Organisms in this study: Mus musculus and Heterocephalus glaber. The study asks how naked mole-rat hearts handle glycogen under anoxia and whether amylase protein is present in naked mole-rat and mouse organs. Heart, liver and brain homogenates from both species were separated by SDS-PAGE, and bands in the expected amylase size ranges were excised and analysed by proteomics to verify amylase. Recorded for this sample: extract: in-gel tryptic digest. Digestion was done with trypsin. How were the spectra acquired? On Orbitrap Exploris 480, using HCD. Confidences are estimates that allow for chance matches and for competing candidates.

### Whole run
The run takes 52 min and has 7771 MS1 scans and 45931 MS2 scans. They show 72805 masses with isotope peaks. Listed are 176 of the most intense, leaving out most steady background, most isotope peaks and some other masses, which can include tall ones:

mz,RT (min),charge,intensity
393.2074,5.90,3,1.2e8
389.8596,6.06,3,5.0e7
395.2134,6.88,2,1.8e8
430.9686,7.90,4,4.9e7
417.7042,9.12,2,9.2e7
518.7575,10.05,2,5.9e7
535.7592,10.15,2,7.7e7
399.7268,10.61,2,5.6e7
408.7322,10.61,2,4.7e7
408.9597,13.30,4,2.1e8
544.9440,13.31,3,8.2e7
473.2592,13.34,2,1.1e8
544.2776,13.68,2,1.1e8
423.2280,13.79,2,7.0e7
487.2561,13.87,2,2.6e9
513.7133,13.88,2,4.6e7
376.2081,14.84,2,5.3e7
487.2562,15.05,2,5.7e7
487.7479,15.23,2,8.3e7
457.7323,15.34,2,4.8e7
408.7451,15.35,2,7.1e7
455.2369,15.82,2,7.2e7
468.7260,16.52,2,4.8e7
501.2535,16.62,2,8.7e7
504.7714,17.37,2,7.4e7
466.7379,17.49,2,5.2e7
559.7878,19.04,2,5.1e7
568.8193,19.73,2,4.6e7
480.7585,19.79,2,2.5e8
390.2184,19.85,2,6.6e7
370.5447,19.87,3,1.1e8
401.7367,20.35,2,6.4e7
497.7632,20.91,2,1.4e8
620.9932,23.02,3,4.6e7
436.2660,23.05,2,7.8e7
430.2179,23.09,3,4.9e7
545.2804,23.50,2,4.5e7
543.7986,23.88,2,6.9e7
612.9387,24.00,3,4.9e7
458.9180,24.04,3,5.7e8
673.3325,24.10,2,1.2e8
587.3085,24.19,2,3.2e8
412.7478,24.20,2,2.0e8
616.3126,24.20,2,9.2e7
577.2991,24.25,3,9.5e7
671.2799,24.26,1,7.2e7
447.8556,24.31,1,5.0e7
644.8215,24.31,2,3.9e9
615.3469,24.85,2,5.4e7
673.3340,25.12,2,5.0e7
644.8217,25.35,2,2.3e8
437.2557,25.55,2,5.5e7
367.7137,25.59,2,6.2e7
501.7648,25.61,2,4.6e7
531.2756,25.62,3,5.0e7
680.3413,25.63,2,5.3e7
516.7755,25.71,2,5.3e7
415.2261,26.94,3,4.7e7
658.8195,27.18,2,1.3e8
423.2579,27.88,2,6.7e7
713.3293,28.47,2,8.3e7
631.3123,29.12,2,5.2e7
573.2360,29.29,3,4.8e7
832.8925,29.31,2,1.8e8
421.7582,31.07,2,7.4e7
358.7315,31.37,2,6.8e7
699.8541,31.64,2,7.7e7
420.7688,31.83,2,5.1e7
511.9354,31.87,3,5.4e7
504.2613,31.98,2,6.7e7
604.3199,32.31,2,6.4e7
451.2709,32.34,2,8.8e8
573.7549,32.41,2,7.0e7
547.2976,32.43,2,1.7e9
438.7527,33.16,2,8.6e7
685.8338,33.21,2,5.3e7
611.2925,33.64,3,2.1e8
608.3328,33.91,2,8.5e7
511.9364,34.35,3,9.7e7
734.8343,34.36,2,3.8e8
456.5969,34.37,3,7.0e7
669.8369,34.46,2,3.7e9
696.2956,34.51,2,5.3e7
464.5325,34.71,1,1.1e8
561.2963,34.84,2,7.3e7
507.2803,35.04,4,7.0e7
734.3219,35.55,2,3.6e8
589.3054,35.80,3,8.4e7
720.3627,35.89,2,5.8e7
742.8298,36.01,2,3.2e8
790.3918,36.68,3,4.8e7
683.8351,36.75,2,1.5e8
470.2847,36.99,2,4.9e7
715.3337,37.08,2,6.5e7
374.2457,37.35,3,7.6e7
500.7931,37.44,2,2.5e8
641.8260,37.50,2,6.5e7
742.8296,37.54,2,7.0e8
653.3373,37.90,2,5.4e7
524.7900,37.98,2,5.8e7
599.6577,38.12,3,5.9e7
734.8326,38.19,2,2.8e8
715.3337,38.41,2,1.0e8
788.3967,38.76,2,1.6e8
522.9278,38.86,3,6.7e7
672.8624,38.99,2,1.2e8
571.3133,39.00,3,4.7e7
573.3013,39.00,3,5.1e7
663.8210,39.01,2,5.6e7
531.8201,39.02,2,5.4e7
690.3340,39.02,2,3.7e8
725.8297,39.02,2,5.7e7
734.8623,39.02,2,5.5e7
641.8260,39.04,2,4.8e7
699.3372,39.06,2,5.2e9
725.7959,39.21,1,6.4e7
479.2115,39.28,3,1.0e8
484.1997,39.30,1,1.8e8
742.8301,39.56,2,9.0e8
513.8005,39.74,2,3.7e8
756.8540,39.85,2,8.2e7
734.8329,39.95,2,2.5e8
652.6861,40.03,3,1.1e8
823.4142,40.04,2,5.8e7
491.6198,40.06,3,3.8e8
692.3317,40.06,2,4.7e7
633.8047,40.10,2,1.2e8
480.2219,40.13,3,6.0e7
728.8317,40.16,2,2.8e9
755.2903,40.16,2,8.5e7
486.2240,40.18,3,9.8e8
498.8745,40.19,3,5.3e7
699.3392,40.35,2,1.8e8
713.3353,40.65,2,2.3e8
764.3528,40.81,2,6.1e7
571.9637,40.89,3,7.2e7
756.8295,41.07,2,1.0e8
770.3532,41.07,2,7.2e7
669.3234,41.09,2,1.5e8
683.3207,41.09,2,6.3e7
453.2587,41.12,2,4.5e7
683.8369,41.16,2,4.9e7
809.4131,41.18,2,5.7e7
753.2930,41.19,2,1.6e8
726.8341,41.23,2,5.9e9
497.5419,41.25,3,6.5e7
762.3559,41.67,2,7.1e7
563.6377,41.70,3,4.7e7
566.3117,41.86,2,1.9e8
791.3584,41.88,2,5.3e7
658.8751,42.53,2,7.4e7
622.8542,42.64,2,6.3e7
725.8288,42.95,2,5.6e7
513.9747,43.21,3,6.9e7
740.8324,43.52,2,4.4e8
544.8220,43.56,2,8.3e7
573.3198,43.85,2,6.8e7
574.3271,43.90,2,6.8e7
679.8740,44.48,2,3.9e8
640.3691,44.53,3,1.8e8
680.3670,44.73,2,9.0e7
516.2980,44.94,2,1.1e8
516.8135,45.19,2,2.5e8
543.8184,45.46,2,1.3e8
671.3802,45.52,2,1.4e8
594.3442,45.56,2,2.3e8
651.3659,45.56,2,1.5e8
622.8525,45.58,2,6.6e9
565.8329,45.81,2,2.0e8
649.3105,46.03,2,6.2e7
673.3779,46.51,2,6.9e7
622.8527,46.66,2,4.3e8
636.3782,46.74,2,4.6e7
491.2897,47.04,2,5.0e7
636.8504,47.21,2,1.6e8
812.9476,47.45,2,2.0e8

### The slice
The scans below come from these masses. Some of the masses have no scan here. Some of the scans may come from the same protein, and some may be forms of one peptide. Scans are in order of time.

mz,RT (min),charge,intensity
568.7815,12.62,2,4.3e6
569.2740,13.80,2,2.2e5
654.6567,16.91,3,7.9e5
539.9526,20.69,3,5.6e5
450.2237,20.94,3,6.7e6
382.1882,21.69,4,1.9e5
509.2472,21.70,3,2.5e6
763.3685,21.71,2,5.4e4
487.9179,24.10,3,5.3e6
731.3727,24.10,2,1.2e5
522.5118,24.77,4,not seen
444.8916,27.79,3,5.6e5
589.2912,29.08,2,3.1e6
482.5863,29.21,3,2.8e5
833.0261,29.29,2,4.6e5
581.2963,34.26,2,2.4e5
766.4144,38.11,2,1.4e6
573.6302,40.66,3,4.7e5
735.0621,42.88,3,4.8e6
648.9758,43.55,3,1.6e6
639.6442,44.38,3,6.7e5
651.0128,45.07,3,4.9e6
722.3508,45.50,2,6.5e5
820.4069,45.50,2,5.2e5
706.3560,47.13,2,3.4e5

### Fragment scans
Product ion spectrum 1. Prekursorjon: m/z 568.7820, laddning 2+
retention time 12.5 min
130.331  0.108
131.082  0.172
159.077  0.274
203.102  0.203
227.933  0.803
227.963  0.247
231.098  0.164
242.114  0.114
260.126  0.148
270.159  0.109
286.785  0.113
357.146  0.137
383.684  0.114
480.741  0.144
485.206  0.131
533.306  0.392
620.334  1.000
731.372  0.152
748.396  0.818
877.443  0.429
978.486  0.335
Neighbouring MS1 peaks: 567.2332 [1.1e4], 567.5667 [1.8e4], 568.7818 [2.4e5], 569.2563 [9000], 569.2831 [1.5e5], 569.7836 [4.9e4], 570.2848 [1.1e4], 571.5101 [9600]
Top candidate: SATEQSGTSIR (prob. 99%)
Protein: Apoptosis-inducing factor 1, mitochondrial (Aifm1, A0AAX6PVQ4, Heterocephalus glaber)
Peaks accounted for:
130.331  0.108 ?
131.082  0.172 a2
159.077  0.274 b2
203.102  0.203 TE-CO internal
227.933  0.803 ?
227.963  0.247 ?
231.098  0.164 TE internal
242.114  0.114 b3-H2O
260.126  0.148 b3
270.159  0.109 ?
286.785  0.113 ?
357.146  0.137 ?
383.684  0.114 ?
480.741  0.144 y9-H2O^2
485.206  0.131 ?
533.306  0.392 y5
620.334  1.000 y6
731.372  0.152 y7-NH3
748.396  0.818 y7
877.443  0.429 y8
978.486  0.335 y9

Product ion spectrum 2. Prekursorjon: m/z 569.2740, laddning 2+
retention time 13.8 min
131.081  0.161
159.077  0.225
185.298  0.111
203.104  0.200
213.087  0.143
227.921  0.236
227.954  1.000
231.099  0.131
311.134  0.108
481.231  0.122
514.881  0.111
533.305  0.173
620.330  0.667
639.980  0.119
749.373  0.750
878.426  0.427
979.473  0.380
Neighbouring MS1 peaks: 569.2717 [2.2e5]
Relative to scan 1, this peptide measures about 0.98 Da heavier. The peaks in common include scan 1's b2, y5 and y6. Shifted by that mass: that scan's y7 to 749.373, y8 to 878.426, y9 to 979.473.
Top candidate: SATEQ[+0.9840]SGTSIR (prob. 99%)
Protein: Apoptosis-inducing factor 1, mitochondrial (Aifm1, A0AAX6PVQ4, Heterocephalus glaber)
Peaks accounted for:
131.081  0.161 a2
159.077  0.225 b2
185.298  0.111 ?
203.104  0.200 TE-CO internal
213.087  0.143 TE-H2O internal
227.921  0.236 ?
227.954  1.000 ?
231.099  0.131 TE internal
311.134  0.108 ?
481.231  0.122 y9-H2O^2
514.881  0.111 ?
533.305  0.173 y5
620.330  0.667 y6
639.980  0.119 ?
749.373  0.750 y7
878.426  0.427 y8
979.473  0.380 y9

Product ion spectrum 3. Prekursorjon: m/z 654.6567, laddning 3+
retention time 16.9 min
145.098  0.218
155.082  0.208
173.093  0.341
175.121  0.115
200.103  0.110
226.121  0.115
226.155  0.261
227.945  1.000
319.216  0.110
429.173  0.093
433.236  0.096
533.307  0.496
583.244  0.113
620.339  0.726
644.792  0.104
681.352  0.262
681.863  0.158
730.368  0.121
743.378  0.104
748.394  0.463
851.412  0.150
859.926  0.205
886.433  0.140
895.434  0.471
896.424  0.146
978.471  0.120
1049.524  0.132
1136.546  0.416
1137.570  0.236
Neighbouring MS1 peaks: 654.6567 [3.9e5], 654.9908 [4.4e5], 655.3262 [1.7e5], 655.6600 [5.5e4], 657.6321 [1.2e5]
Relative to scan 1, this peptide measures about 825.40 Da heavier. Shared peaks include scan 1's y5, y6, y7 and y9.
Top candidate: ATAQDNPKSATEQSGTSIR (prob. 99%)
Protein: Apoptosis-inducing factor 1, mitochondrial (Aifm1, A0AAX6PVQ4, Heterocephalus glaber)
Peaks accounted for:
145.098  0.218 a2
155.082  0.208 b2-H2O
173.093  0.341 b2
175.121  0.115 y1
200.103  0.110 AQ internal
226.121  0.115 b3-H2O
226.155  0.261 PK internal
227.945  1.000 ?
319.216  0.110 ?
429.173  0.093 AQDN internal
433.236  0.096 ?
533.307  0.496 y5
583.244  0.113 b6-H2O
620.339  0.726 y6
644.792  0.104 ?
681.352  0.262 y13^2
681.863  0.158 ?
730.368  0.121 ?
743.378  0.104 ?
748.394  0.463 y7
851.412  0.150 y16-NH3^2
859.926  0.205 y16^2
886.433  0.140 y17-H2O^2
895.434  0.471 y17^2
896.424  0.146 b9-NH3
978.471  0.120 y9
1049.524  0.132 y10
1136.546  0.416 y11
1137.570  0.236 ?

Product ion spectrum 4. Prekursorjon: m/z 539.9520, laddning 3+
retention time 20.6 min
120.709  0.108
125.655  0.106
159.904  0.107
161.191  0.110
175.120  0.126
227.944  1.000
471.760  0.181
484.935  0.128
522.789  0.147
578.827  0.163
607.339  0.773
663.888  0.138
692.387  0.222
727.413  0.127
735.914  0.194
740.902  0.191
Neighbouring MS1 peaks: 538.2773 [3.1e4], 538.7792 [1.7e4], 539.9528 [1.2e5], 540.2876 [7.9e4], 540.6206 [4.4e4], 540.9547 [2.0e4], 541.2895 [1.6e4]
Top candidate: M[+15.9949]SGLGLTPEEKQRR (prob. 99%)
Protein: Apoptosis-inducing factor 1, mitochondrial (Aifm1, A0AAX6PVQ4, Heterocephalus glaber)
Peaks accounted for:
120.709  0.108 ?
125.655  0.106 ?
159.904  0.107 ?
161.191  0.110 ?
175.120  0.126 y1
227.944  1.000 ?
471.760  0.181 y7^2
484.935  0.128 ?
522.789  0.147 ?
578.827  0.163 y9^2
607.339  0.773 y10^2
663.888  0.138 y11^2
692.387  0.222 y12^2
727.413  0.127 ?
735.914  0.194 y13^2
740.902  0.191 ?

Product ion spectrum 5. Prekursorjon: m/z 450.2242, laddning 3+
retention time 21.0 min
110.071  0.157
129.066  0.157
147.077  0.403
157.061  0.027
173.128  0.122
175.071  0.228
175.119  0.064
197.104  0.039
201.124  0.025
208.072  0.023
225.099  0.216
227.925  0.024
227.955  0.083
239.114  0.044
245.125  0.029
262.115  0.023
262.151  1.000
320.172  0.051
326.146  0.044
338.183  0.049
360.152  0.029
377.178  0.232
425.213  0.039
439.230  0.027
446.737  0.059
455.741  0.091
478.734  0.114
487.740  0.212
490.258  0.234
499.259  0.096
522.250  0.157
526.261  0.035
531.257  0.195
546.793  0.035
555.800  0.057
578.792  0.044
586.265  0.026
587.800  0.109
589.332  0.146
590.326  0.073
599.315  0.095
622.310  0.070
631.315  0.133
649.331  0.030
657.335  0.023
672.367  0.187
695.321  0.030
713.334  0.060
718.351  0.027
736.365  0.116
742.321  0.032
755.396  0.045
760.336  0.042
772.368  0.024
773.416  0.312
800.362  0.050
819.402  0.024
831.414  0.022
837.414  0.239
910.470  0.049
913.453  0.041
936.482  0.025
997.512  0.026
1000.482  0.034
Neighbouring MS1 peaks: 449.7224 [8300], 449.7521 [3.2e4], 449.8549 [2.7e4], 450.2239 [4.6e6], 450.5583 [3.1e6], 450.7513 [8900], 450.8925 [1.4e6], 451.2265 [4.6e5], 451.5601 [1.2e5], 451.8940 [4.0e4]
Top candidate: SSLSHTM[+15.9949]VIDSR (prob. 99%)
Protein: Sorting and assembly machinery component 50 homolog (GW7_03007, G5BKH2, Heterocephalus glaber)
Peaks accounted for:
110.071  0.157 immonium H
129.066  0.157 ?
147.077  0.403 a2
157.061  0.027 b2-H2O
173.128  0.122 SL-CO internal
175.071  0.228 b2
175.119  0.064 y1
197.104  0.039 SH-CO internal
201.124  0.025 SL internal
208.072  0.023 ?
225.099  0.216 SH internal
227.925  0.024 ?
227.955  0.083 ?
239.114  0.044 HT internal
245.125  0.029 y2-NH3
262.115  0.023 ?
262.151  1.000 y2
320.172  0.051 LSH-H2O internal
326.146  0.044 SHT internal
338.183  0.049 LSH internal
360.152  0.029 y3-NH3
377.178  0.232 y3
425.213  0.039 SLSH internal
439.230  0.027 LSHT internal
446.737  0.059 ?
455.741  0.091 y8-CH4SO^2
478.734  0.114 y8-H2O^2
487.740  0.212 y8^2
490.258  0.234 y4
499.259  0.096 y9-CH4SO^2
522.250  0.157 y9-H2O^2
526.261  0.035 ?
531.257  0.195 y9^2
546.793  0.035 ?
555.800  0.057 y10-CH4SO^2
578.792  0.044 y10-H2O^2
586.265  0.026 ?
587.800  0.109 y10^2
589.332  0.146 y5
590.326  0.073 ?
599.315  0.095 y11-CH4SO^2
622.310  0.070 y11-H2O^2
631.315  0.133 y11^2
649.331  0.030 ?
657.335  0.023 ?
672.367  0.187 y6-CH4SO
695.321  0.030 ?
713.334  0.060 ?
718.351  0.027 y6-H2O
736.365  0.116 y6
742.321  0.032 b7-H2O
755.396  0.045 ?
760.336  0.042 b7
772.368  0.024 ?
773.416  0.312 y7-CH4SO
800.362  0.050 ?
819.402  0.024 y7-H2O
831.414  0.022 ?
837.414  0.239 y7
910.470  0.049 y8-CH4SO
913.453  0.041 ?
936.482  0.025 ?
997.512  0.026 y9-CH4SO
1000.482  0.034 ?

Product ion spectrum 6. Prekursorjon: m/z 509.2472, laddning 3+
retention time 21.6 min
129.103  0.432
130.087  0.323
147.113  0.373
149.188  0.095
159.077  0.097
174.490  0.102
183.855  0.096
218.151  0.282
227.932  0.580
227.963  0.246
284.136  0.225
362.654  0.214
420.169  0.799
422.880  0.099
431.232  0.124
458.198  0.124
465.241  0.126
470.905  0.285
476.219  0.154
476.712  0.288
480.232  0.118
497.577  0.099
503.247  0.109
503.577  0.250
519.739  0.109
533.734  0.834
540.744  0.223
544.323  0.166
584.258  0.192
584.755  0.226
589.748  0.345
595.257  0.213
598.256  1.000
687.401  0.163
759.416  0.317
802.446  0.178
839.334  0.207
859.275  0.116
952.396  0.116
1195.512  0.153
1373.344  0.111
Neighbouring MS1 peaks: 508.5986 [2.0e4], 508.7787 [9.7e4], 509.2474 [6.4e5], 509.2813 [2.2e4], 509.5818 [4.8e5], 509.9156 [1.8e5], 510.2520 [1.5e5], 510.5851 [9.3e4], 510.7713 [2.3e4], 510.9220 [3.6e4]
Top candidate: DGERHEDLNELAK (prob. 99%)
Protein: Apoptosis-inducing factor 1, mitochondrial (Aifm1, A0AAX6PVQ4, Heterocephalus glaber)
Peaks accounted for:
129.103  0.432 y1-H2O
130.087  0.323 y1-NH3
147.113  0.373 y1
149.188  0.095 ?
159.077  0.097 ?
174.490  0.102 ?
183.855  0.096 ?
218.151  0.282 y2
227.932  0.580 ?
227.963  0.246 ?
284.136  0.225 ?
362.654  0.214 b6^2
420.169  0.799 b7^2
422.880  0.099 ?
431.232  0.124 ?
458.198  0.124 b4
465.241  0.126 ?
470.905  0.285 y12^3
476.219  0.154 ?
476.712  0.288 b8^2
480.232  0.118 GERH internal
497.577  0.099 ?
503.247  0.109 prec-H2O^3
503.577  0.250 prec-NH3^3
519.739  0.109 ?
533.734  0.834 b9^2
540.744  0.223 ?
544.323  0.166 ?
584.258  0.192 ?
584.755  0.226 ?
589.748  0.345 b10-NH3^2
595.257  0.213 b5
598.256  1.000 b10^2
687.401  0.163 y6
759.416  0.317 ?
802.446  0.178 y7
839.334  0.207 b7
859.275  0.116 ?
952.396  0.116 b8
1195.512  0.153 b10
1373.344  0.111 ?

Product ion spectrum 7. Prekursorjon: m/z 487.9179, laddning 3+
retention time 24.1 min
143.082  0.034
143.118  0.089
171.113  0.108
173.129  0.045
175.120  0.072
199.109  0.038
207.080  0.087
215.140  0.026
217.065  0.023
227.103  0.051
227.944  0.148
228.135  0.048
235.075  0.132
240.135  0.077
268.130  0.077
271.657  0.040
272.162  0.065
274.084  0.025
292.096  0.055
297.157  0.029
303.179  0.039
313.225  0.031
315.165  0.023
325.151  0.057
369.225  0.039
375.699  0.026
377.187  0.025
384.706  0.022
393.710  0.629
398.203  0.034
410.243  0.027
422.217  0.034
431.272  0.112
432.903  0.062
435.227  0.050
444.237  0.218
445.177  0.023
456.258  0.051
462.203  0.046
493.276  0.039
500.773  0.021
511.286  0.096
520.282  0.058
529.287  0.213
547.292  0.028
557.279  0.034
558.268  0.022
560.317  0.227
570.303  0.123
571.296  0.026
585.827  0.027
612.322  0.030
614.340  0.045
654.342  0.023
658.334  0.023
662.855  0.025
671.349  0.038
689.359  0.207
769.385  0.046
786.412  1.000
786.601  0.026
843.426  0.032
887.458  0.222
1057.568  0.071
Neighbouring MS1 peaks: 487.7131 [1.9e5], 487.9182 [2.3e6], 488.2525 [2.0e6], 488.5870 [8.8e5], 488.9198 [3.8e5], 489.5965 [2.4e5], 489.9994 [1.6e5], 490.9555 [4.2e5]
Against scan 4, the neutral mass is about 156.10 Da lighter. Recurring here: that scan's y1. Moved by the same mass, divided by the ion's charge: that scan's y7^2 to 393.710 (y6^2 here), y9^2 to 500.773 (y8^2 here), y10^2 to 529.287 (y9^2 here), y11^2 to 585.827 (y10^2 here), y12^2 to 614.340 (y11^2 here).
Top candidate: M[+15.9949]SGLGLTPEEKQR (prob. 99%)
Protein: Apoptosis-inducing factor 1, mitochondrial (Aifm1, A0AAX6PVQ4, Heterocephalus glaber)
Peaks accounted for:
143.082  0.034 ?
143.118  0.089 GL-CO internal
171.113  0.108 GL internal
173.129  0.045 ?
175.120  0.072 y1
199.109  0.038 TP internal
207.080  0.087 a2
215.140  0.026 LT internal
217.065  0.023 b2-H2O
227.103  0.051 PE internal
227.944  0.148 ?
228.135  0.048 GLG internal
235.075  0.132 b2
240.135  0.077 ?
268.130  0.077 ?
271.657  0.040 y4-H2O^2
272.162  0.065 GLT internal
274.084  0.025 b3-H2O
292.096  0.055 b3
297.157  0.029 ?
303.179  0.039 y2
313.225  0.031 ?
315.165  0.023 SGLG internal
325.151  0.057 ?
369.225  0.039 ?
375.699  0.026 ?
377.187  0.025 ?
384.706  0.022 y6-H2O^2
393.710  0.629 y6^2
398.203  0.034 b5-CH4SO
410.243  0.027 ?
422.217  0.034 ?
431.272  0.112 y3
432.903  0.062 ?
435.227  0.050 y7-H2O^2
444.237  0.218 y7^2
445.177  0.023 ?
456.258  0.051 ?
462.203  0.046 b5
493.276  0.039 ?
500.773  0.021 y8^2
511.286  0.096 b6-CH4SO
520.282  0.058 y9-H2O^2
529.287  0.213 y9^2
547.292  0.028 ?
557.279  0.034 b6-H2O
558.268  0.022 ?
560.317  0.227 y4
570.303  0.123 ?
571.296  0.026 ?
585.827  0.027 y10^2
612.322  0.030 ?
614.340  0.045 y11^2
654.342  0.023 ?
658.334  0.023 ?
662.855  0.025 ?
671.349  0.038 y5-H2O
689.359  0.207 y5
769.385  0.046 y6-NH3
786.412  1.000 y6
786.601  0.026 ?
843.426  0.032 ?
887.458  0.222 y7
1057.568  0.071 y9

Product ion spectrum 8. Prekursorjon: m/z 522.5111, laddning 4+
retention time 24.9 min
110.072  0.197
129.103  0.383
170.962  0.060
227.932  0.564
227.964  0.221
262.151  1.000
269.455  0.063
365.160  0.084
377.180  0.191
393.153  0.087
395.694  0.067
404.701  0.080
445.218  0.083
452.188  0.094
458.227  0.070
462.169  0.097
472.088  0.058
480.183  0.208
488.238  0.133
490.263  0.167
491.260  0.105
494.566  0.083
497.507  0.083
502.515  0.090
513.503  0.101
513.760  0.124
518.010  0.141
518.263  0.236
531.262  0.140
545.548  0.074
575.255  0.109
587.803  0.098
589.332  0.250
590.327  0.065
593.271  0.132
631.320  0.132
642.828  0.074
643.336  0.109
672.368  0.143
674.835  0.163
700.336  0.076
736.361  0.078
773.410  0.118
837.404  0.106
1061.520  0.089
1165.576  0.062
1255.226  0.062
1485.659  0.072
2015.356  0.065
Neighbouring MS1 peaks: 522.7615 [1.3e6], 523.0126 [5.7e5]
Against scan 5, this peptide measures about 738.36 Da heavier. Recurring here: that scan's y3, y4, y5, y6, y7, y9^2, y10^2 and y11^2.
Top candidate: ESGHSLKSSLSHTM[+15.9949]VIDSR (prob. 99%)
Protein: Sorting and assembly machinery component 50 homolog (GW7_03007, G5BKH2, Heterocephalus glaber)
Peaks accounted for:
110.072  0.197 immonium H
129.103  0.383 ?
170.962  0.060 ?
227.932  0.564 ?
227.964  0.221 ?
262.151  1.000 y2
269.455  0.063 ?
365.160  0.084 ?
377.180  0.191 y3
393.153  0.087 b4-H2O
395.694  0.067 ?
404.701  0.080 b8-H2O^2
445.218  0.083 ?
452.188  0.094 ?
458.227  0.070 ?
462.169  0.097 ?
472.088  0.058 ?
480.183  0.208 b5-H2O
488.238  0.133 ?
490.263  0.167 y4
491.260  0.105 ?
494.566  0.083 ?
497.507  0.083 ?
502.515  0.090 ?
513.503  0.101 ?
513.760  0.124 b10^2
518.010  0.141 prec-H2O^4
518.263  0.236 prec-NH3^4
531.262  0.140 y9^2
545.548  0.074 ?
575.255  0.109 ?
587.803  0.098 y10^2
589.332  0.250 y5
590.327  0.065 ?
593.271  0.132 b6-H2O
631.320  0.132 y11^2
642.828  0.074 ?
643.336  0.109 ?
672.368  0.143 y6-CH4SO
674.835  0.163 y12^2
700.336  0.076 ?
736.361  0.078 y6
773.410  0.118 ?
837.404  0.106 y7
1061.520  0.089 y9
1165.576  0.062 ?
1255.226  0.062 ?
1485.659  0.072 ?
2015.356  0.065 ?

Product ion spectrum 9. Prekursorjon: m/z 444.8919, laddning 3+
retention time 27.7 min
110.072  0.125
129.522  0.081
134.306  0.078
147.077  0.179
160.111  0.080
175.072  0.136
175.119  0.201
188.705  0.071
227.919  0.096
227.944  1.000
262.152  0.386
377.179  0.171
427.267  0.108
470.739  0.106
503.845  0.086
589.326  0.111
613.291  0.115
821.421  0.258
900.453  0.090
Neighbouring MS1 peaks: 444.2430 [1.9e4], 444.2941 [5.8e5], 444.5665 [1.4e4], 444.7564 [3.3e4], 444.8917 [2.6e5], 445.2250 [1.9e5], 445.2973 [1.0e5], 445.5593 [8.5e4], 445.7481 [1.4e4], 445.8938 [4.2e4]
Relative to scan 5, this peptide measures about 16.00 Da lighter. The peaks in common include that scan's b2, y1, y2, y3 and y5. Moved by the same mass: that scan's y7 to 821.421.
Top candidate: SSLSHTMVIDSR (prob. 99%)
Protein: Sorting and assembly machinery component 50 homolog (GW7_03007, G5BKH2, Heterocephalus glaber)
Peaks accounted for:
110.072  0.125 immonium H
129.522  0.081 ?
134.306  0.078 ?
147.077  0.179 a2
160.111  0.080 ?
175.072  0.136 b2
175.119  0.201 y1
188.705  0.071 ?
227.919  0.096 ?
227.944  1.000 ?
262.152  0.386 y2
377.179  0.171 y3
427.267  0.108 ?
470.739  0.106 y8-H2O^2
503.845  0.086 ?
589.326  0.111 y5
613.291  0.115 b6
821.421  0.258 y7
900.453  0.090 ?

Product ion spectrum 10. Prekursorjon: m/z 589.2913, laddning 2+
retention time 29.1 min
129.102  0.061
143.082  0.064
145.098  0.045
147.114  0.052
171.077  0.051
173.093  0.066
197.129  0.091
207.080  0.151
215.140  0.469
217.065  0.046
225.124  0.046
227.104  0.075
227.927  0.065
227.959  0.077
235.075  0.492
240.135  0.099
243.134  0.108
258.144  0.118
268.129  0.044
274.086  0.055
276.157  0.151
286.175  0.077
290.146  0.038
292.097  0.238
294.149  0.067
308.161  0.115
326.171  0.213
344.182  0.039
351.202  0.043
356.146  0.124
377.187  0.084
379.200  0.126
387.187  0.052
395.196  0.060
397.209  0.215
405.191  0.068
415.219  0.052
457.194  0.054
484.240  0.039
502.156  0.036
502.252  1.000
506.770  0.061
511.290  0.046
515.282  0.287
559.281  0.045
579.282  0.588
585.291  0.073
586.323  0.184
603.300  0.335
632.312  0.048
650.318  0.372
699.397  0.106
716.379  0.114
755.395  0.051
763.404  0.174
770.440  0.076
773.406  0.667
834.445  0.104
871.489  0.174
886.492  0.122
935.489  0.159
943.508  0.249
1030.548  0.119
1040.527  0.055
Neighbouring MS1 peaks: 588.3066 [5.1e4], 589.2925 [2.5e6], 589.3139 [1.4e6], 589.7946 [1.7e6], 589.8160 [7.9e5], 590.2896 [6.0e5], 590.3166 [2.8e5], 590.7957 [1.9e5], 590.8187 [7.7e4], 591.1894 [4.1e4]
Compared with scan 7, the neutral mass is about 284.16 Da lighter. Shared peaks include scan 7's b2 and b3. Shifted by that mass: scan 7's y3 to 147.114 (y1 here), y4 to 276.157 (y2 here), y6 to 502.252 (y4 here), y7 to 603.300 (y5 here), y9 to 773.406 (y7 here).
Top candidate: M[+15.9949]SGLGLTPEEK (prob. 99%)
Protein: Apoptosis-inducing factor 1, mitochondrial (Aifm1, A0AAX6PVQ4, Heterocephalus glaber)
Peaks accounted for:
129.102  0.061 y1-H2O
143.082  0.064 ?
145.098  0.045 ?
147.114  0.052 y1
171.077  0.051 b2-CH4SO
173.093  0.066 ?
197.129  0.091 LT-H2O internal
207.080  0.151 a2
215.140  0.469 LT internal
217.065  0.046 b2-H2O
225.124  0.046 ?
227.104  0.075 PE internal
227.927  0.065 ?
227.959  0.077 ?
235.075  0.492 b2
240.135  0.099 ?
243.134  0.108 ?
258.144  0.118 y2-H2O
268.129  0.044 ?
274.086  0.055 b3-H2O
276.157  0.151 y2
286.175  0.077 ?
290.146  0.038 ?
292.097  0.238 b3
294.149  0.067 ?
308.161  0.115 ?
326.171  0.213 ?
344.182  0.039 ?
351.202  0.043 ?
356.146  0.124 PEE internal
377.187  0.084 ?
379.200  0.126 ?
387.187  0.052 y3-H2O
395.196  0.060 ?
397.209  0.215 ?
405.191  0.068 ?
415.219  0.052 ?
457.194  0.054 TPEE internal
484.240  0.039 y4-H2O
502.156  0.036 ?
502.252  1.000 y4
506.770  0.061 y10-H2O^2
511.290  0.046 b6-CH4SO
515.282  0.287 ?
559.281  0.045 ?
579.282  0.588 ?
585.291  0.073 y5-H2O
586.323  0.184 ?
603.300  0.335 y5
632.312  0.048 ?
650.318  0.372 ?
699.397  0.106 ?
716.379  0.114 y6
755.395  0.051 y7-H2O
763.404  0.174 ?
770.440  0.076 ?
773.406  0.667 y7
834.445  0.104 ?
871.489  0.174 ?
886.492  0.122 y8
935.489  0.159 ?
943.508  0.249 y9
1030.548  0.119 y10
1040.527  0.055 ?

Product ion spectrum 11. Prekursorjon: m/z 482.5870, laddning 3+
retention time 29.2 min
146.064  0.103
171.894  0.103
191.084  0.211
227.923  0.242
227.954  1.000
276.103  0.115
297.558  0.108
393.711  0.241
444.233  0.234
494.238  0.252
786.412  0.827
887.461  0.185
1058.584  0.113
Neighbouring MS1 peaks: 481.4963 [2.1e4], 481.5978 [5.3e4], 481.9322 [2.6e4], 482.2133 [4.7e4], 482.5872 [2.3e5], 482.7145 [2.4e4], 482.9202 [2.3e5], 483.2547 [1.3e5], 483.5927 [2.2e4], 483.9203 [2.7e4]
Compared with scan 7, the neutral mass is about 15.99 Da lighter. Shared peaks include that scan's y6, y6^2, y7 and y7^2. Moved by the same mass: scan 7's b3 to 276.103.
Top candidate: MSGLGLTPEEKQR (prob. 90%)
Protein: Apoptosis-inducing factor 1, mitochondrial (Aifm1, A0AAX6PVQ4, Heterocephalus glaber)
Peaks accounted for:
146.064  0.103 ?
171.894  0.103 ?
191.084  0.211 a2
227.923  0.242 ?
227.954  1.000 ?
276.103  0.115 b3
297.558  0.108 ?
393.711  0.241 y6^2
444.233  0.234 y7^2
494.238  0.252 ?
786.412  0.827 y6
887.461  0.185 y7
1058.584  0.113 ?

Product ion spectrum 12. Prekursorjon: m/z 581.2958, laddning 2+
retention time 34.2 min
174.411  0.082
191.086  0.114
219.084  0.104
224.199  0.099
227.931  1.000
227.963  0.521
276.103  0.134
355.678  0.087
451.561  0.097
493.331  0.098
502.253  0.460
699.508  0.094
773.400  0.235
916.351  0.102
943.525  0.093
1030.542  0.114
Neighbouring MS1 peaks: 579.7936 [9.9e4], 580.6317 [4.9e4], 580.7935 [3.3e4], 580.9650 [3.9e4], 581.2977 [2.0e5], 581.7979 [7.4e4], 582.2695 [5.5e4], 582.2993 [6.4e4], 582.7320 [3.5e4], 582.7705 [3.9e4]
Against scan 10, the neutral mass is about 15.99 Da lighter. The peaks in common include scan 10's y4, y7, y9 and y10. Moved by the same mass: scan 10's b2 to 219.084, b3 to 276.103.
Top candidate: MSGLGLTPEEK (prob. 99%)
Protein: Apoptosis-inducing factor 1, mitochondrial (Aifm1, A0AAX6PVQ4, Heterocephalus glaber)
Peaks accounted for:
174.411  0.082 ?
191.086  0.114 a2
219.084  0.104 b2
224.199  0.099 ?
227.931  1.000 ?
227.963  0.521 ?
276.103  0.134 b3
355.678  0.087 ?
451.561  0.097 ?
493.331  0.098 ?
502.253  0.460 y4
699.508  0.094 ?
773.400  0.235 y7
916.351  0.102 ?
943.525  0.093 y9
1030.542  0.114 y10

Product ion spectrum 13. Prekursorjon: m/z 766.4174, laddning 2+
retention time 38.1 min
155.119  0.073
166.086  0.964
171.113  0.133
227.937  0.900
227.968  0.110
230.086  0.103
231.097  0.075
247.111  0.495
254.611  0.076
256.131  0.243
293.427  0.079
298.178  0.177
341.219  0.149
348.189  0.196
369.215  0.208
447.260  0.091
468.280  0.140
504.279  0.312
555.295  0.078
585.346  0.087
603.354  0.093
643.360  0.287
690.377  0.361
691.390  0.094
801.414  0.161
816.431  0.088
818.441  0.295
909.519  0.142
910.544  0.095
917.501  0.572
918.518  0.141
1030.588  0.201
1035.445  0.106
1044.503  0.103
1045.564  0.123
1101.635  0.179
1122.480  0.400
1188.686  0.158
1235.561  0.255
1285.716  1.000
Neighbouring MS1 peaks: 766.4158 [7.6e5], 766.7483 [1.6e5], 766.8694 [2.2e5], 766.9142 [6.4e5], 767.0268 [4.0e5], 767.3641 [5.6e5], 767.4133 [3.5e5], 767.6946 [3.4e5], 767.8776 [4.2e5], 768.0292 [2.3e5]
Top candidate: VM[+15.9949]PSAIVQSVGVSGGK (prob. 90%)
Protein: Apoptosis-inducing factor 1, mitochondrial (Aifm1, A0AAX6PVQ4, Heterocephalus glaber)
Peaks accounted for:
155.119  0.073 ?
166.086  0.964 ?
171.113  0.133 ?
227.937  0.900 ?
227.968  0.110 ?
230.086  0.103 ?
231.097  0.075 ?
247.111  0.495 b2
254.611  0.076 ?
256.131  0.243 PSA internal
293.427  0.079 ?
298.178  0.177 ?
341.219  0.149 IVQ internal
348.189  0.196 y4
369.215  0.208 ?
447.260  0.091 y5
468.280  0.140 ?
504.279  0.312 y6
555.295  0.078 ?
585.346  0.087 y7-H2O
603.354  0.093 y7
643.360  0.287 y14^2
690.377  0.361 y8
691.390  0.094 ?
801.414  0.161 y9-NH3
816.431  0.088 ?
818.441  0.295 y9
909.519  0.142 ?
910.544  0.095 ?
917.501  0.572 y10
918.518  0.141 ?
1030.588  0.201 y11
1035.445  0.106 ?
1044.503  0.103 ?
1045.564  0.123 ?
1101.635  0.179 y12
1122.480  0.400 ?
1188.686  0.158 ?
1235.561  0.255 ?
1285.716  1.000 y14
Likely also present: IPSAVGYQPTLATDM[+15.9949]GTM[+15.9949]QER, charge 3, m/z 766.70; its peaks: 298.178 b3 | 369.215 b4 | 468.280 b5 | 816.431 b8

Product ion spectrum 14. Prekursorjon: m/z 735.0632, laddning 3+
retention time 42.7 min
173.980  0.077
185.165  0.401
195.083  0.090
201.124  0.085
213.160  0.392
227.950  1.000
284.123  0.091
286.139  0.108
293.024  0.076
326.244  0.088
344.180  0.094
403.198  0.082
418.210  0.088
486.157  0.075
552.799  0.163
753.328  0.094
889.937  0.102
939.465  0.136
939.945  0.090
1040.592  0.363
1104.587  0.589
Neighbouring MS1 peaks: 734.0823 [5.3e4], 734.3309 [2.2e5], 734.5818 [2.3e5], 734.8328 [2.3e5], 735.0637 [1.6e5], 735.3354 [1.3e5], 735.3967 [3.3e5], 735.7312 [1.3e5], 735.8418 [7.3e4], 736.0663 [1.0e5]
Top candidate: VLIVSEDTELPYM[+15.9949]RPPLSK (prob. 60%); else none of these (prob. 40%)
Protein: Apoptosis-inducing factor 1, mitochondrial (Aifm1, A0AAX6PVQ4, Heterocephalus glaber), if the peptide is right
Peaks accounted for:
173.980  0.077 ?
185.165  0.401 a2
195.083  0.090 ?
201.124  0.085 LS internal
213.160  0.392 b2
227.950  1.000 ?
284.123  0.091 ?
286.139  0.108 ?
293.024  0.076 ?
326.244  0.088 b3
344.180  0.094 TEL internal
403.198  0.082 ?
418.210  0.088 ?
486.157  0.075 ?
552.799  0.163 y9^2
753.328  0.094 ?
889.937  0.102 y15^2
939.465  0.136 y16^2
939.945  0.090 ?
1040.592  0.363 y9-CH4SO
1104.587  0.589 y9

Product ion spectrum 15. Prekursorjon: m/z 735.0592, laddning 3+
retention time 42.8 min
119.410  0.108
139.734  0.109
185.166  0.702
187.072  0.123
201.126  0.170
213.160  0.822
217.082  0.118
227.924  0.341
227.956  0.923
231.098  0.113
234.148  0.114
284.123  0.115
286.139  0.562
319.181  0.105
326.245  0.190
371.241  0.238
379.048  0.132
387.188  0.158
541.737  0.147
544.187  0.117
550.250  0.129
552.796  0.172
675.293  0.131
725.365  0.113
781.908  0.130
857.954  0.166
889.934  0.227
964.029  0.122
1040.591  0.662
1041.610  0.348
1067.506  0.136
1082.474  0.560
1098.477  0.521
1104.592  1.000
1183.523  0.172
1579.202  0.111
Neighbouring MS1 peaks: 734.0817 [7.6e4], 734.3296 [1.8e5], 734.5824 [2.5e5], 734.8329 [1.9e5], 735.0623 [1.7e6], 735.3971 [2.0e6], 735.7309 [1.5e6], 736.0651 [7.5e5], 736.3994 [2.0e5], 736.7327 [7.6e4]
Top candidate: VLIVSEDTELPYM[+15.9949]RPPLSK (prob. 90%)
Protein: Apoptosis-inducing factor 1, mitochondrial (Aifm1, A0AAX6PVQ4, Heterocephalus glaber)
Peaks accounted for:
119.410  0.108 ?
139.734  0.109 ?
185.166  0.702 a2
187.072  0.123 ?
201.126  0.170 ?
213.160  0.822 b2
217.082  0.118 ?
227.924  0.341 ?
227.956  0.923 ?
231.098  0.113 ?
234.148  0.114 y2
284.123  0.115 ?
286.139  0.562 ?
319.181  0.105 ?
326.245  0.190 b3
371.241  0.238 ?
379.048  0.132 ?
387.188  0.158 ?
541.737  0.147 ?
544.187  0.117 ?
550.250  0.129 ?
552.796  0.172 y9^2
675.293  0.131 ?
725.365  0.113 ?
781.908  0.130 y13^2
857.954  0.166 ?
889.934  0.227 y15^2
964.029  0.122 ?
1040.591  0.662 y9-CH4SO
1041.610  0.348 ?
1067.506  0.136 ?
1082.474  0.560 ?
1098.477  0.521 ?
1104.592  1.000 y9
1183.523  0.172 ?
1579.202  0.111 ?

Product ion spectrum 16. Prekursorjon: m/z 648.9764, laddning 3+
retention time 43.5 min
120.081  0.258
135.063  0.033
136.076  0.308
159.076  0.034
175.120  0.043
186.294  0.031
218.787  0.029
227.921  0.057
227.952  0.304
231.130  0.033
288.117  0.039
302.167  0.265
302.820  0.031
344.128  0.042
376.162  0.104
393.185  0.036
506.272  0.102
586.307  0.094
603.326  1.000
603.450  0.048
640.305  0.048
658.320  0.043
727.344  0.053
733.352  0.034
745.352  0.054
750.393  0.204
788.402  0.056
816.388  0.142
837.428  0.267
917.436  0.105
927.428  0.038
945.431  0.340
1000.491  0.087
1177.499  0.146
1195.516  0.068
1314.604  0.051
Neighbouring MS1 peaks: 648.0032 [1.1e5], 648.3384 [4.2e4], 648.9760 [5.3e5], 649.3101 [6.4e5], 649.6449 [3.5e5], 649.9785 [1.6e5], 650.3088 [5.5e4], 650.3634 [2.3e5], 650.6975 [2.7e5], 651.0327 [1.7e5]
Top candidate: ETDRGVSAEYSFPIW[+31.9898]R (prob. 90%)
Protein: Sorting and assembly machinery component 50 homolog (GW7_03007, G5BKH2, Heterocephalus glaber)
Peaks accounted for:
120.081  0.258 immonium F
135.063  0.033 ?
136.076  0.308 immonium Y
159.076  0.034 SA internal
175.120  0.043 y1
186.294  0.031 ?
218.787  0.029 ?
227.921  0.057 ?
227.952  0.304 ?
231.130  0.033 ?
288.117  0.039 SAE internal
302.167  0.265 y4^2
302.820  0.031 ?
344.128  0.042 ?
376.162  0.104 y2-NH3
393.185  0.036 y2
506.272  0.102 y3
586.307  0.094 y4-NH3
603.326  1.000 y4
603.450  0.048 ?
640.305  0.048 b6-H2O
658.320  0.043 b6
727.344  0.053 b7-H2O
733.352  0.034 ?
745.352  0.054 b7
750.393  0.204 y5
788.402  0.056 ?
816.388  0.142 b8
837.428  0.267 y6
917.436  0.105 a9
927.428  0.038 b9-H2O
945.431  0.340 b9
1000.491  0.087 y7
1177.499  0.146 ?
1195.516  0.068 b11
1314.604  0.051 ?

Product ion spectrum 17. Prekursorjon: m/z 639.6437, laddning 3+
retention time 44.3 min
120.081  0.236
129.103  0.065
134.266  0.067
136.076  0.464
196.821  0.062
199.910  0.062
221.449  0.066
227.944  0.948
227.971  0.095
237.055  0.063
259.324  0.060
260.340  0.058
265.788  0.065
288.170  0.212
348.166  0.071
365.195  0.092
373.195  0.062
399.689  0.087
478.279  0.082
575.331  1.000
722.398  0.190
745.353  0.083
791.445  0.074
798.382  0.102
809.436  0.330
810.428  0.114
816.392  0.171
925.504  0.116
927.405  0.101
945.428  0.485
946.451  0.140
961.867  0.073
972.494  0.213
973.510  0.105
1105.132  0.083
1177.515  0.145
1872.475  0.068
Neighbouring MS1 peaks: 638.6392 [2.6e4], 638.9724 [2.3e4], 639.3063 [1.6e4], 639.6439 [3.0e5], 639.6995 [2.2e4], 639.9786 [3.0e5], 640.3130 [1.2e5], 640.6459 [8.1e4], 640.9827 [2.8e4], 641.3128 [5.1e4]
Compared with scan 16, this peptide measures about 28.00 Da lighter. The peaks in common include scan 16's b7, b8 and b9. Moved by the same mass, divided by the ion's charge: that scan's y2 to 365.195, y3 to 478.279, y4 to 575.331, y4^2 to 288.170, y5 to 722.398.
Top candidate: ETDRGVSAEYSFPIW[+3.9949]R (prob. 90%)
Protein: Sorting and assembly machinery component 50 homolog (GW7_03007, G5BKH2, Heterocephalus glaber)
Peaks accounted for:
120.081  0.236 immonium F
129.103  0.065 ?
134.266  0.067 ?
136.076  0.464 immonium Y
196.821  0.062 ?
199.910  0.062 ?
221.449  0.066 ?
227.944  0.948 ?
227.971  0.095 ?
237.055  0.063 ?
259.324  0.060 ?
260.340  0.058 ?
265.788  0.065 ?
288.170  0.212 y4^2
348.166  0.071 y2-NH3
365.195  0.092 y2
373.195  0.062 ?
399.689  0.087 b8-H2O^2
478.279  0.082 y3
575.331  1.000 y4
722.398  0.190 y5
745.353  0.083 b7
791.445  0.074 ?
798.382  0.102 b8-H2O
809.436  0.330 y6
810.428  0.114 ?
816.392  0.171 b8
925.504  0.116 ?
927.405  0.101 b9-H2O
945.428  0.485 b9
946.451  0.140 ?
961.867  0.073 ?
972.494  0.213 y7
973.510  0.105 ?
1105.132  0.083 ?
1177.515  0.145 b11-H2O
1872.475  0.068 ?

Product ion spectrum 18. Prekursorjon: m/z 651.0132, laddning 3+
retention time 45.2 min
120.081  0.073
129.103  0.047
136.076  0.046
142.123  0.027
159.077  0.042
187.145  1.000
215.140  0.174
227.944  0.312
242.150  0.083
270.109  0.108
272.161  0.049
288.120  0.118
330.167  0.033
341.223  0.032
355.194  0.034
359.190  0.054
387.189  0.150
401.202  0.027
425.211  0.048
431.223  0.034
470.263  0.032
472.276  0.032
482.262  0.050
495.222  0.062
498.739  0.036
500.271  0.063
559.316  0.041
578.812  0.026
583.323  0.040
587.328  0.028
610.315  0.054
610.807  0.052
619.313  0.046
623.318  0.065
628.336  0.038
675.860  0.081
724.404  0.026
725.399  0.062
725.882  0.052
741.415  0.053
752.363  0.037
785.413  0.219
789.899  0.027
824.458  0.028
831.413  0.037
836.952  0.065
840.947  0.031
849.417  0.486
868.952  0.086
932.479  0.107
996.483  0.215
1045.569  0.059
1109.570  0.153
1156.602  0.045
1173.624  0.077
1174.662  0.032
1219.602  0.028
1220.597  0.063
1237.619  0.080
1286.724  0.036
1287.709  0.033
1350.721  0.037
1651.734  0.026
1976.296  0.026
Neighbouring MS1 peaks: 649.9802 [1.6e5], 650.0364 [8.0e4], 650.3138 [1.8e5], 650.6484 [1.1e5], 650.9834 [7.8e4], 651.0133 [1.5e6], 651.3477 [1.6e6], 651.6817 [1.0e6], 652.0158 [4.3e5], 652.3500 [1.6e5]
Top candidate: TLGTEVIQLFPEKGSM[+15.9949]GK (prob. 99%)
Protein: Apoptosis-inducing factor 1, mitochondrial (Aifm1, A0AAX6PVQ4, Heterocephalus glaber)
Peaks accounted for:
120.081  0.073 immonium F
129.103  0.047 y1-H2O
136.076  0.046 ?
142.123  0.027 ?
159.077  0.042 GT internal
187.145  1.000 a2
215.140  0.174 b2
227.944  0.312 ?
242.150  0.083 IQ internal
270.109  0.108 GTE-H2O internal
272.161  0.049 b3
288.120  0.118 GTE internal
330.167  0.033 TEV internal
341.223  0.032 ?
355.194  0.034 b4-H2O
359.190  0.054 ?
387.189  0.150 GTEV internal
401.202  0.027 LGTE internal
425.211  0.048 y8^2
431.223  0.034 y5-CH4SO
470.263  0.032 EVIQ internal
472.276  0.032 ?
482.262  0.050 ?
495.222  0.062 y5
498.739  0.036 y9^2
500.271  0.063 ?
559.316  0.041 ?
578.812  0.026 ?
583.323  0.040 ?
587.328  0.028 ?
610.315  0.054 y11-H2O^2
610.807  0.052 y11-NH3^2
619.313  0.046 y11^2
623.318  0.065 y6
628.336  0.038 ?
675.860  0.081 y12^2
724.404  0.026 ?
725.399  0.062 y13^2
725.882  0.052 ?
741.415  0.053 ?
752.363  0.037 y7
785.413  0.219 y8-CH4SO
789.899  0.027 ?
824.458  0.028 b8-H2O
831.413  0.037 y8-H2O
836.952  0.065 y16-CH4SO^2
840.947  0.031 ?
849.417  0.486 y8
868.952  0.086 y16^2
932.479  0.107 ?
996.483  0.215 y9
1045.569  0.059 y10-CH4SO
1109.570  0.153 y10
1156.602  0.045 ?
1173.624  0.077 y11-CH4SO
1174.662  0.032 ?
1219.602  0.028 y11-H2O
1220.597  0.063 y11-NH3
1237.619  0.080 y11
1286.724  0.036 ?
1287.709  0.033 ?
1350.721  0.037 y12
1651.734  0.026 ?
1976.296  0.026 ?

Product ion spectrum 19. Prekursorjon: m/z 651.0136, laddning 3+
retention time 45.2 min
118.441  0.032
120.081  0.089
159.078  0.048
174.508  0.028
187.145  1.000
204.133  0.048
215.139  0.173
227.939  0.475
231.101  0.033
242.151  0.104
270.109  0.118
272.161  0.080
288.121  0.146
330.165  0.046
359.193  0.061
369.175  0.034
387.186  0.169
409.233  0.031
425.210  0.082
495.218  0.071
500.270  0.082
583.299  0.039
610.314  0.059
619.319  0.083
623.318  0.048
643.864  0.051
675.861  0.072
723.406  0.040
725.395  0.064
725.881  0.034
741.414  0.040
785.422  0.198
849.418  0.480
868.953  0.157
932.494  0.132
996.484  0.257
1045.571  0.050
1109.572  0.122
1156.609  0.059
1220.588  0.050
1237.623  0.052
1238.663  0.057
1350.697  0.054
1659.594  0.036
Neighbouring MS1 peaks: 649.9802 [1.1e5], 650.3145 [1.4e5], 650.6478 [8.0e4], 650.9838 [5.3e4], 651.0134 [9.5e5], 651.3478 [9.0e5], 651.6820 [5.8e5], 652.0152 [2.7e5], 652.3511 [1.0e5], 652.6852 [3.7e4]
The same precursor as scan 18 and at about the same time. The peaks in common include scan 18's y9, y10, y11, y11^2, y12, y12^2, y13^2 and y16^2.
Top candidate: TLGTEVIQLFPEKGSM[+15.9949]GK (prob. 99%)
Protein: Apoptosis-inducing factor 1, mitochondrial (Aifm1, A0AAX6PVQ4, Heterocephalus glaber)
Peaks accounted for:
118.441  0.032 ?
120.081  0.089 immonium F
159.078  0.048 GT internal
174.508  0.028 ?
187.145  1.000 a2
204.133  0.048 y2
215.139  0.173 b2
227.939  0.475 ?
231.101  0.033 ?
242.151  0.104 IQ internal
270.109  0.118 GTE-H2O internal
272.161  0.080 b3
288.121  0.146 GTE internal
330.165  0.046 TEV internal
359.193  0.061 ?
369.175  0.034 ?
387.186  0.169 GTEV internal
409.233  0.031 ?
425.210  0.082 y8^2
495.218  0.071 y5
500.270  0.082 ?
583.299  0.039 b6-H2O
610.314  0.059 y11-H2O^2
619.319  0.083 y11^2
623.318  0.048 y6
643.864  0.051 y12-CH4SO^2
675.861  0.072 y12^2
723.406  0.040 ?
725.395  0.064 y13^2
725.881  0.034 ?
741.414  0.040 ?
785.422  0.198 y8-CH4SO
849.418  0.480 y8
868.953  0.157 y16^2
932.494  0.132 ?
996.484  0.257 y9
1045.571  0.050 y10-CH4SO
1109.572  0.122 y10
1156.609  0.059 ?
1220.588  0.050 y11-NH3
1237.623  0.052 y11
1238.663  0.057 ?
1350.697  0.054 y12
1659.594  0.036 ?

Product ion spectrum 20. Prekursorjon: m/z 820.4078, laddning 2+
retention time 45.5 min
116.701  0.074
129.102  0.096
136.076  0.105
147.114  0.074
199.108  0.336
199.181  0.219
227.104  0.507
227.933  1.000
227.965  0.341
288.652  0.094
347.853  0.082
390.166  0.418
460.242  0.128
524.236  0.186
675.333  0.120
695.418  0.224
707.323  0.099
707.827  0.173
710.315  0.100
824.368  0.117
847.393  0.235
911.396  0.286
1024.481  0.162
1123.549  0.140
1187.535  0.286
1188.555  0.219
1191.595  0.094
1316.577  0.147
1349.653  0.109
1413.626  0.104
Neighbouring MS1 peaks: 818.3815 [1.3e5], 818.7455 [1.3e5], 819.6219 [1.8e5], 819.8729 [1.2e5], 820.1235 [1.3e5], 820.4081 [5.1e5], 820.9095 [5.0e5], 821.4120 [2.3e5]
Top candidate: ILPEYLSNWTM[+15.9949]EK (prob. 99%)
Protein: Apoptosis-inducing factor 1, mitochondrial (Aifm1, A0AAX6PVQ4, Heterocephalus glaber)
Peaks accounted for:
116.701  0.074 ?
129.102  0.096 y1-H2O
136.076  0.105 immonium Y
147.114  0.074 y1
199.108  0.336 ?
199.181  0.219 a2
227.104  0.507 ?
227.933  1.000 ?
227.965  0.341 ?
288.652  0.094 ?
347.853  0.082 ?
390.166  0.418 PEY internal
460.242  0.128 y4-CH4SO
524.236  0.186 y4
675.333  0.120 ?
695.418  0.224 ?
707.323  0.099 y11^2
707.827  0.173 ?
710.315  0.100 y5
824.368  0.117 y6
847.393  0.235 y7-CH4SO
911.396  0.286 y7
1024.481  0.162 y8
1123.549  0.140 ?
1187.535  0.286 y9
1188.555  0.219 ?
1191.595  0.094 ?
1316.577  0.147 y10
1349.653  0.109 ?
1413.626  0.104 y11

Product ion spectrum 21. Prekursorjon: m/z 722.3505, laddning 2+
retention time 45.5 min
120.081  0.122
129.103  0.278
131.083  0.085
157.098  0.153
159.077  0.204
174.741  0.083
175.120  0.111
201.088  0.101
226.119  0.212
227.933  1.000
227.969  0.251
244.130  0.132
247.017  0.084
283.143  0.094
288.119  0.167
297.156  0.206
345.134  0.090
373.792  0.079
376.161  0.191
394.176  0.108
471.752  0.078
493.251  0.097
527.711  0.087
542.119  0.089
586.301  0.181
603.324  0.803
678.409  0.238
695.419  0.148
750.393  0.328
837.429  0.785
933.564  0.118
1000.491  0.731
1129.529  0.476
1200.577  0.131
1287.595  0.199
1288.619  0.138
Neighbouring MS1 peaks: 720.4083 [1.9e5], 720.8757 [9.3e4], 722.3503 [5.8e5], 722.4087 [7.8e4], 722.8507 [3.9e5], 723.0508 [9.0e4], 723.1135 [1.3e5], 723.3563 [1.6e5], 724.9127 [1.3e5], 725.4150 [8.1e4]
Against scan 16, this peptide measures about 501.22 Da lighter. Recurring here: scan 16's y1, y4, y5, y6 and y7. Moved by the same mass: scan 16's b6 to 157.098 (b2 here), b7 to 244.130 (b3 here).
Top candidate: GVSAEYSFPIW[+31.9898]R (prob. 90%)
Protein: Sorting and assembly machinery component 50 homolog (GW7_03007, G5BKH2, Heterocephalus glaber)
Peaks accounted for:
120.081  0.122 immonium F
129.103  0.278 a2
131.083  0.085 SA-CO internal
157.098  0.153 b2
159.077  0.204 SA internal
174.741  0.083 ?
175.120  0.111 y1
201.088  0.101 AE internal
226.119  0.212 b3-H2O
227.933  1.000 ?
227.969  0.251 ?
244.130  0.132 b3
247.017  0.084 ?
283.143  0.094 ?
288.119  0.167 SAE internal
297.156  0.206 b4-H2O
345.134  0.090 ?
373.792  0.079 ?
376.161  0.191 y2-NH3
394.176  0.108 ?
471.752  0.078 ?
493.251  0.097 ?
527.711  0.087 ?
542.119  0.089 ?
586.301  0.181 y4-NH3
603.324  0.803 y4
678.409  0.238 ?
695.419  0.148 ?
750.393  0.328 y5
837.429  0.785 y6
933.564  0.118 ?
1000.491  0.731 y7
1129.529  0.476 y8
1200.577  0.131 y9
1287.595  0.199 y10
1288.619  0.138 ?

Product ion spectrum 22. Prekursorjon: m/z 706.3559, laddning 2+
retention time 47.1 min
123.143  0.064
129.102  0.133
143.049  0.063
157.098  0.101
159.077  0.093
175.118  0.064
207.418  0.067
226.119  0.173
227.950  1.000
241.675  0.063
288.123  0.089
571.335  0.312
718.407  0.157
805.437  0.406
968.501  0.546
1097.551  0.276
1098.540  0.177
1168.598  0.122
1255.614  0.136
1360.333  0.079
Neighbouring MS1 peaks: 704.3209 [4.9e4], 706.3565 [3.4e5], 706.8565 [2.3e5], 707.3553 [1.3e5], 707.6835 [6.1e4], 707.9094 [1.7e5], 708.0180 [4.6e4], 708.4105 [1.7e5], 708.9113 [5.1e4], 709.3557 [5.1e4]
Relative to scan 21, the neutral mass is about 31.99 Da lighter. The peaks in common include scan 21's b2 and y1. Shifted by that mass: that scan's y4 to 571.335, y5 to 718.407, y6 to 805.437, y7 to 968.501, y8 to 1097.551.
Top candidate: GVSAEYSFPIWR (prob. 99%)
Protein: Sorting and assembly machinery component 50 homolog (GW7_03007, G5BKH2, Heterocephalus glaber)
Peaks accounted for:
123.143  0.064 ?
129.102  0.133 a2
143.049  0.063 ?
157.098  0.101 b2
159.077  0.093 SA internal
175.118  0.064 y1
207.418  0.067 ?
226.119  0.173 b3-H2O
227.950  1.000 ?
241.675  0.063 ?
288.123  0.089 ?
571.335  0.312 y4
718.407  0.157 y5
805.437  0.406 y6
968.501  0.546 y7
1097.551  0.276 y8
1098.540  0.177 ?
1168.598  0.122 ?
1255.614  0.136 y10
1360.333  0.079 ?

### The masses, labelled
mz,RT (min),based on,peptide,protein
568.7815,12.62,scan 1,SATEQSGTSIR,Aifm1
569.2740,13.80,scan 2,SATEQ[+0.9840]SGTSIR,Aifm1
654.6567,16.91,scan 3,ATAQDNPKSATEQSGTSIR,Aifm1
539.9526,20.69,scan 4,M[+15.9949]SGLGLTPEEKQRR,Aifm1
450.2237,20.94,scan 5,SSLSHTM[+15.9949]VIDSR,Sorting and assembly machinery component 50 homolog (G5BKH2)
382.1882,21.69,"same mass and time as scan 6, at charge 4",DGERHEDLNELAK,Aifm1
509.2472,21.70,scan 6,DGERHEDLNELAK,Aifm1
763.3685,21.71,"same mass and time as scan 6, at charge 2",DGERHEDLNELAK,Aifm1
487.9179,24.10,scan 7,M[+15.9949]SGLGLTPEEKQR,Aifm1
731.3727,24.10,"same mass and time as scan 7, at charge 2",M[+15.9949]SGLGLTPEEKQR,Aifm1
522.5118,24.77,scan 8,ESGHSLKSSLSHTM[+15.9949]VIDSR,Sorting and assembly machinery component 50 homolog (G5BKH2)
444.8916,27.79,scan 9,SSLSHTMVIDSR,Sorting and assembly machinery component 50 homolog (G5BKH2)
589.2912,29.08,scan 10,M[+15.9949]SGLGLTPEEK,Aifm1
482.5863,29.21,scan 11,MSGLGLTPEEKQR,Aifm1
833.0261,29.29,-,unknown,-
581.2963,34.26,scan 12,MSGLGLTPEEK,Aifm1
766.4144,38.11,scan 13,VM[+15.9949]PSAIVQSVGVSGGK,Aifm1
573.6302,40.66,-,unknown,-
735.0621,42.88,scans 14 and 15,VLIVSEDTELPYM[+15.9949]RPPLSK,Aifm1
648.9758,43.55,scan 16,ETDRGVSAEYSFPIW[+31.9898]R,Sorting and assembly machinery component 50 homolog (G5BKH2)
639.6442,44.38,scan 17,ETDRGVSAEYSFPIW[+3.9949]R,Sorting and assembly machinery component 50 homolog (G5BKH2)
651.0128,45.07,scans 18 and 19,TLGTEVIQLFPEKGSM[+15.9949]GK,Aifm1
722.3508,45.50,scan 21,GVSAEYSFPIW[+31.9898]R,Sorting and assembly machinery component 50 homolog (G5BKH2)
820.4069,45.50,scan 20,ILPEYLSNWTM[+15.9949]EK,Aifm1
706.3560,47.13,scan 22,GVSAEYSFPIWR,Sorting and assembly machinery component 50 homolog (G5BKH2)

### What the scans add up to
- Scans 1, 2, 3, 4, 6, 7, 10, 11, 12, 13, 15, 18, 19 and 20: 10 peptides of Apoptosis-inducing factor 1, mitochondrial (Aifm1, A0AAX6PVQ4, Heterocephalus glaber). These scans cover residues 99-112, 159-177, 325-355, 363-378, 511-529 and 594-606 of its 613 residues. Scan 14 may belong here too.
- Scans 5, 8, 9, 16, 17, 21 and 22: 4 peptides of Sorting and assembly machinery component 50 homolog (GW7_03007, G5BKH2, Heterocephalus glaber). These scans cover residues 202-217 and 245-263 of its 778 residues.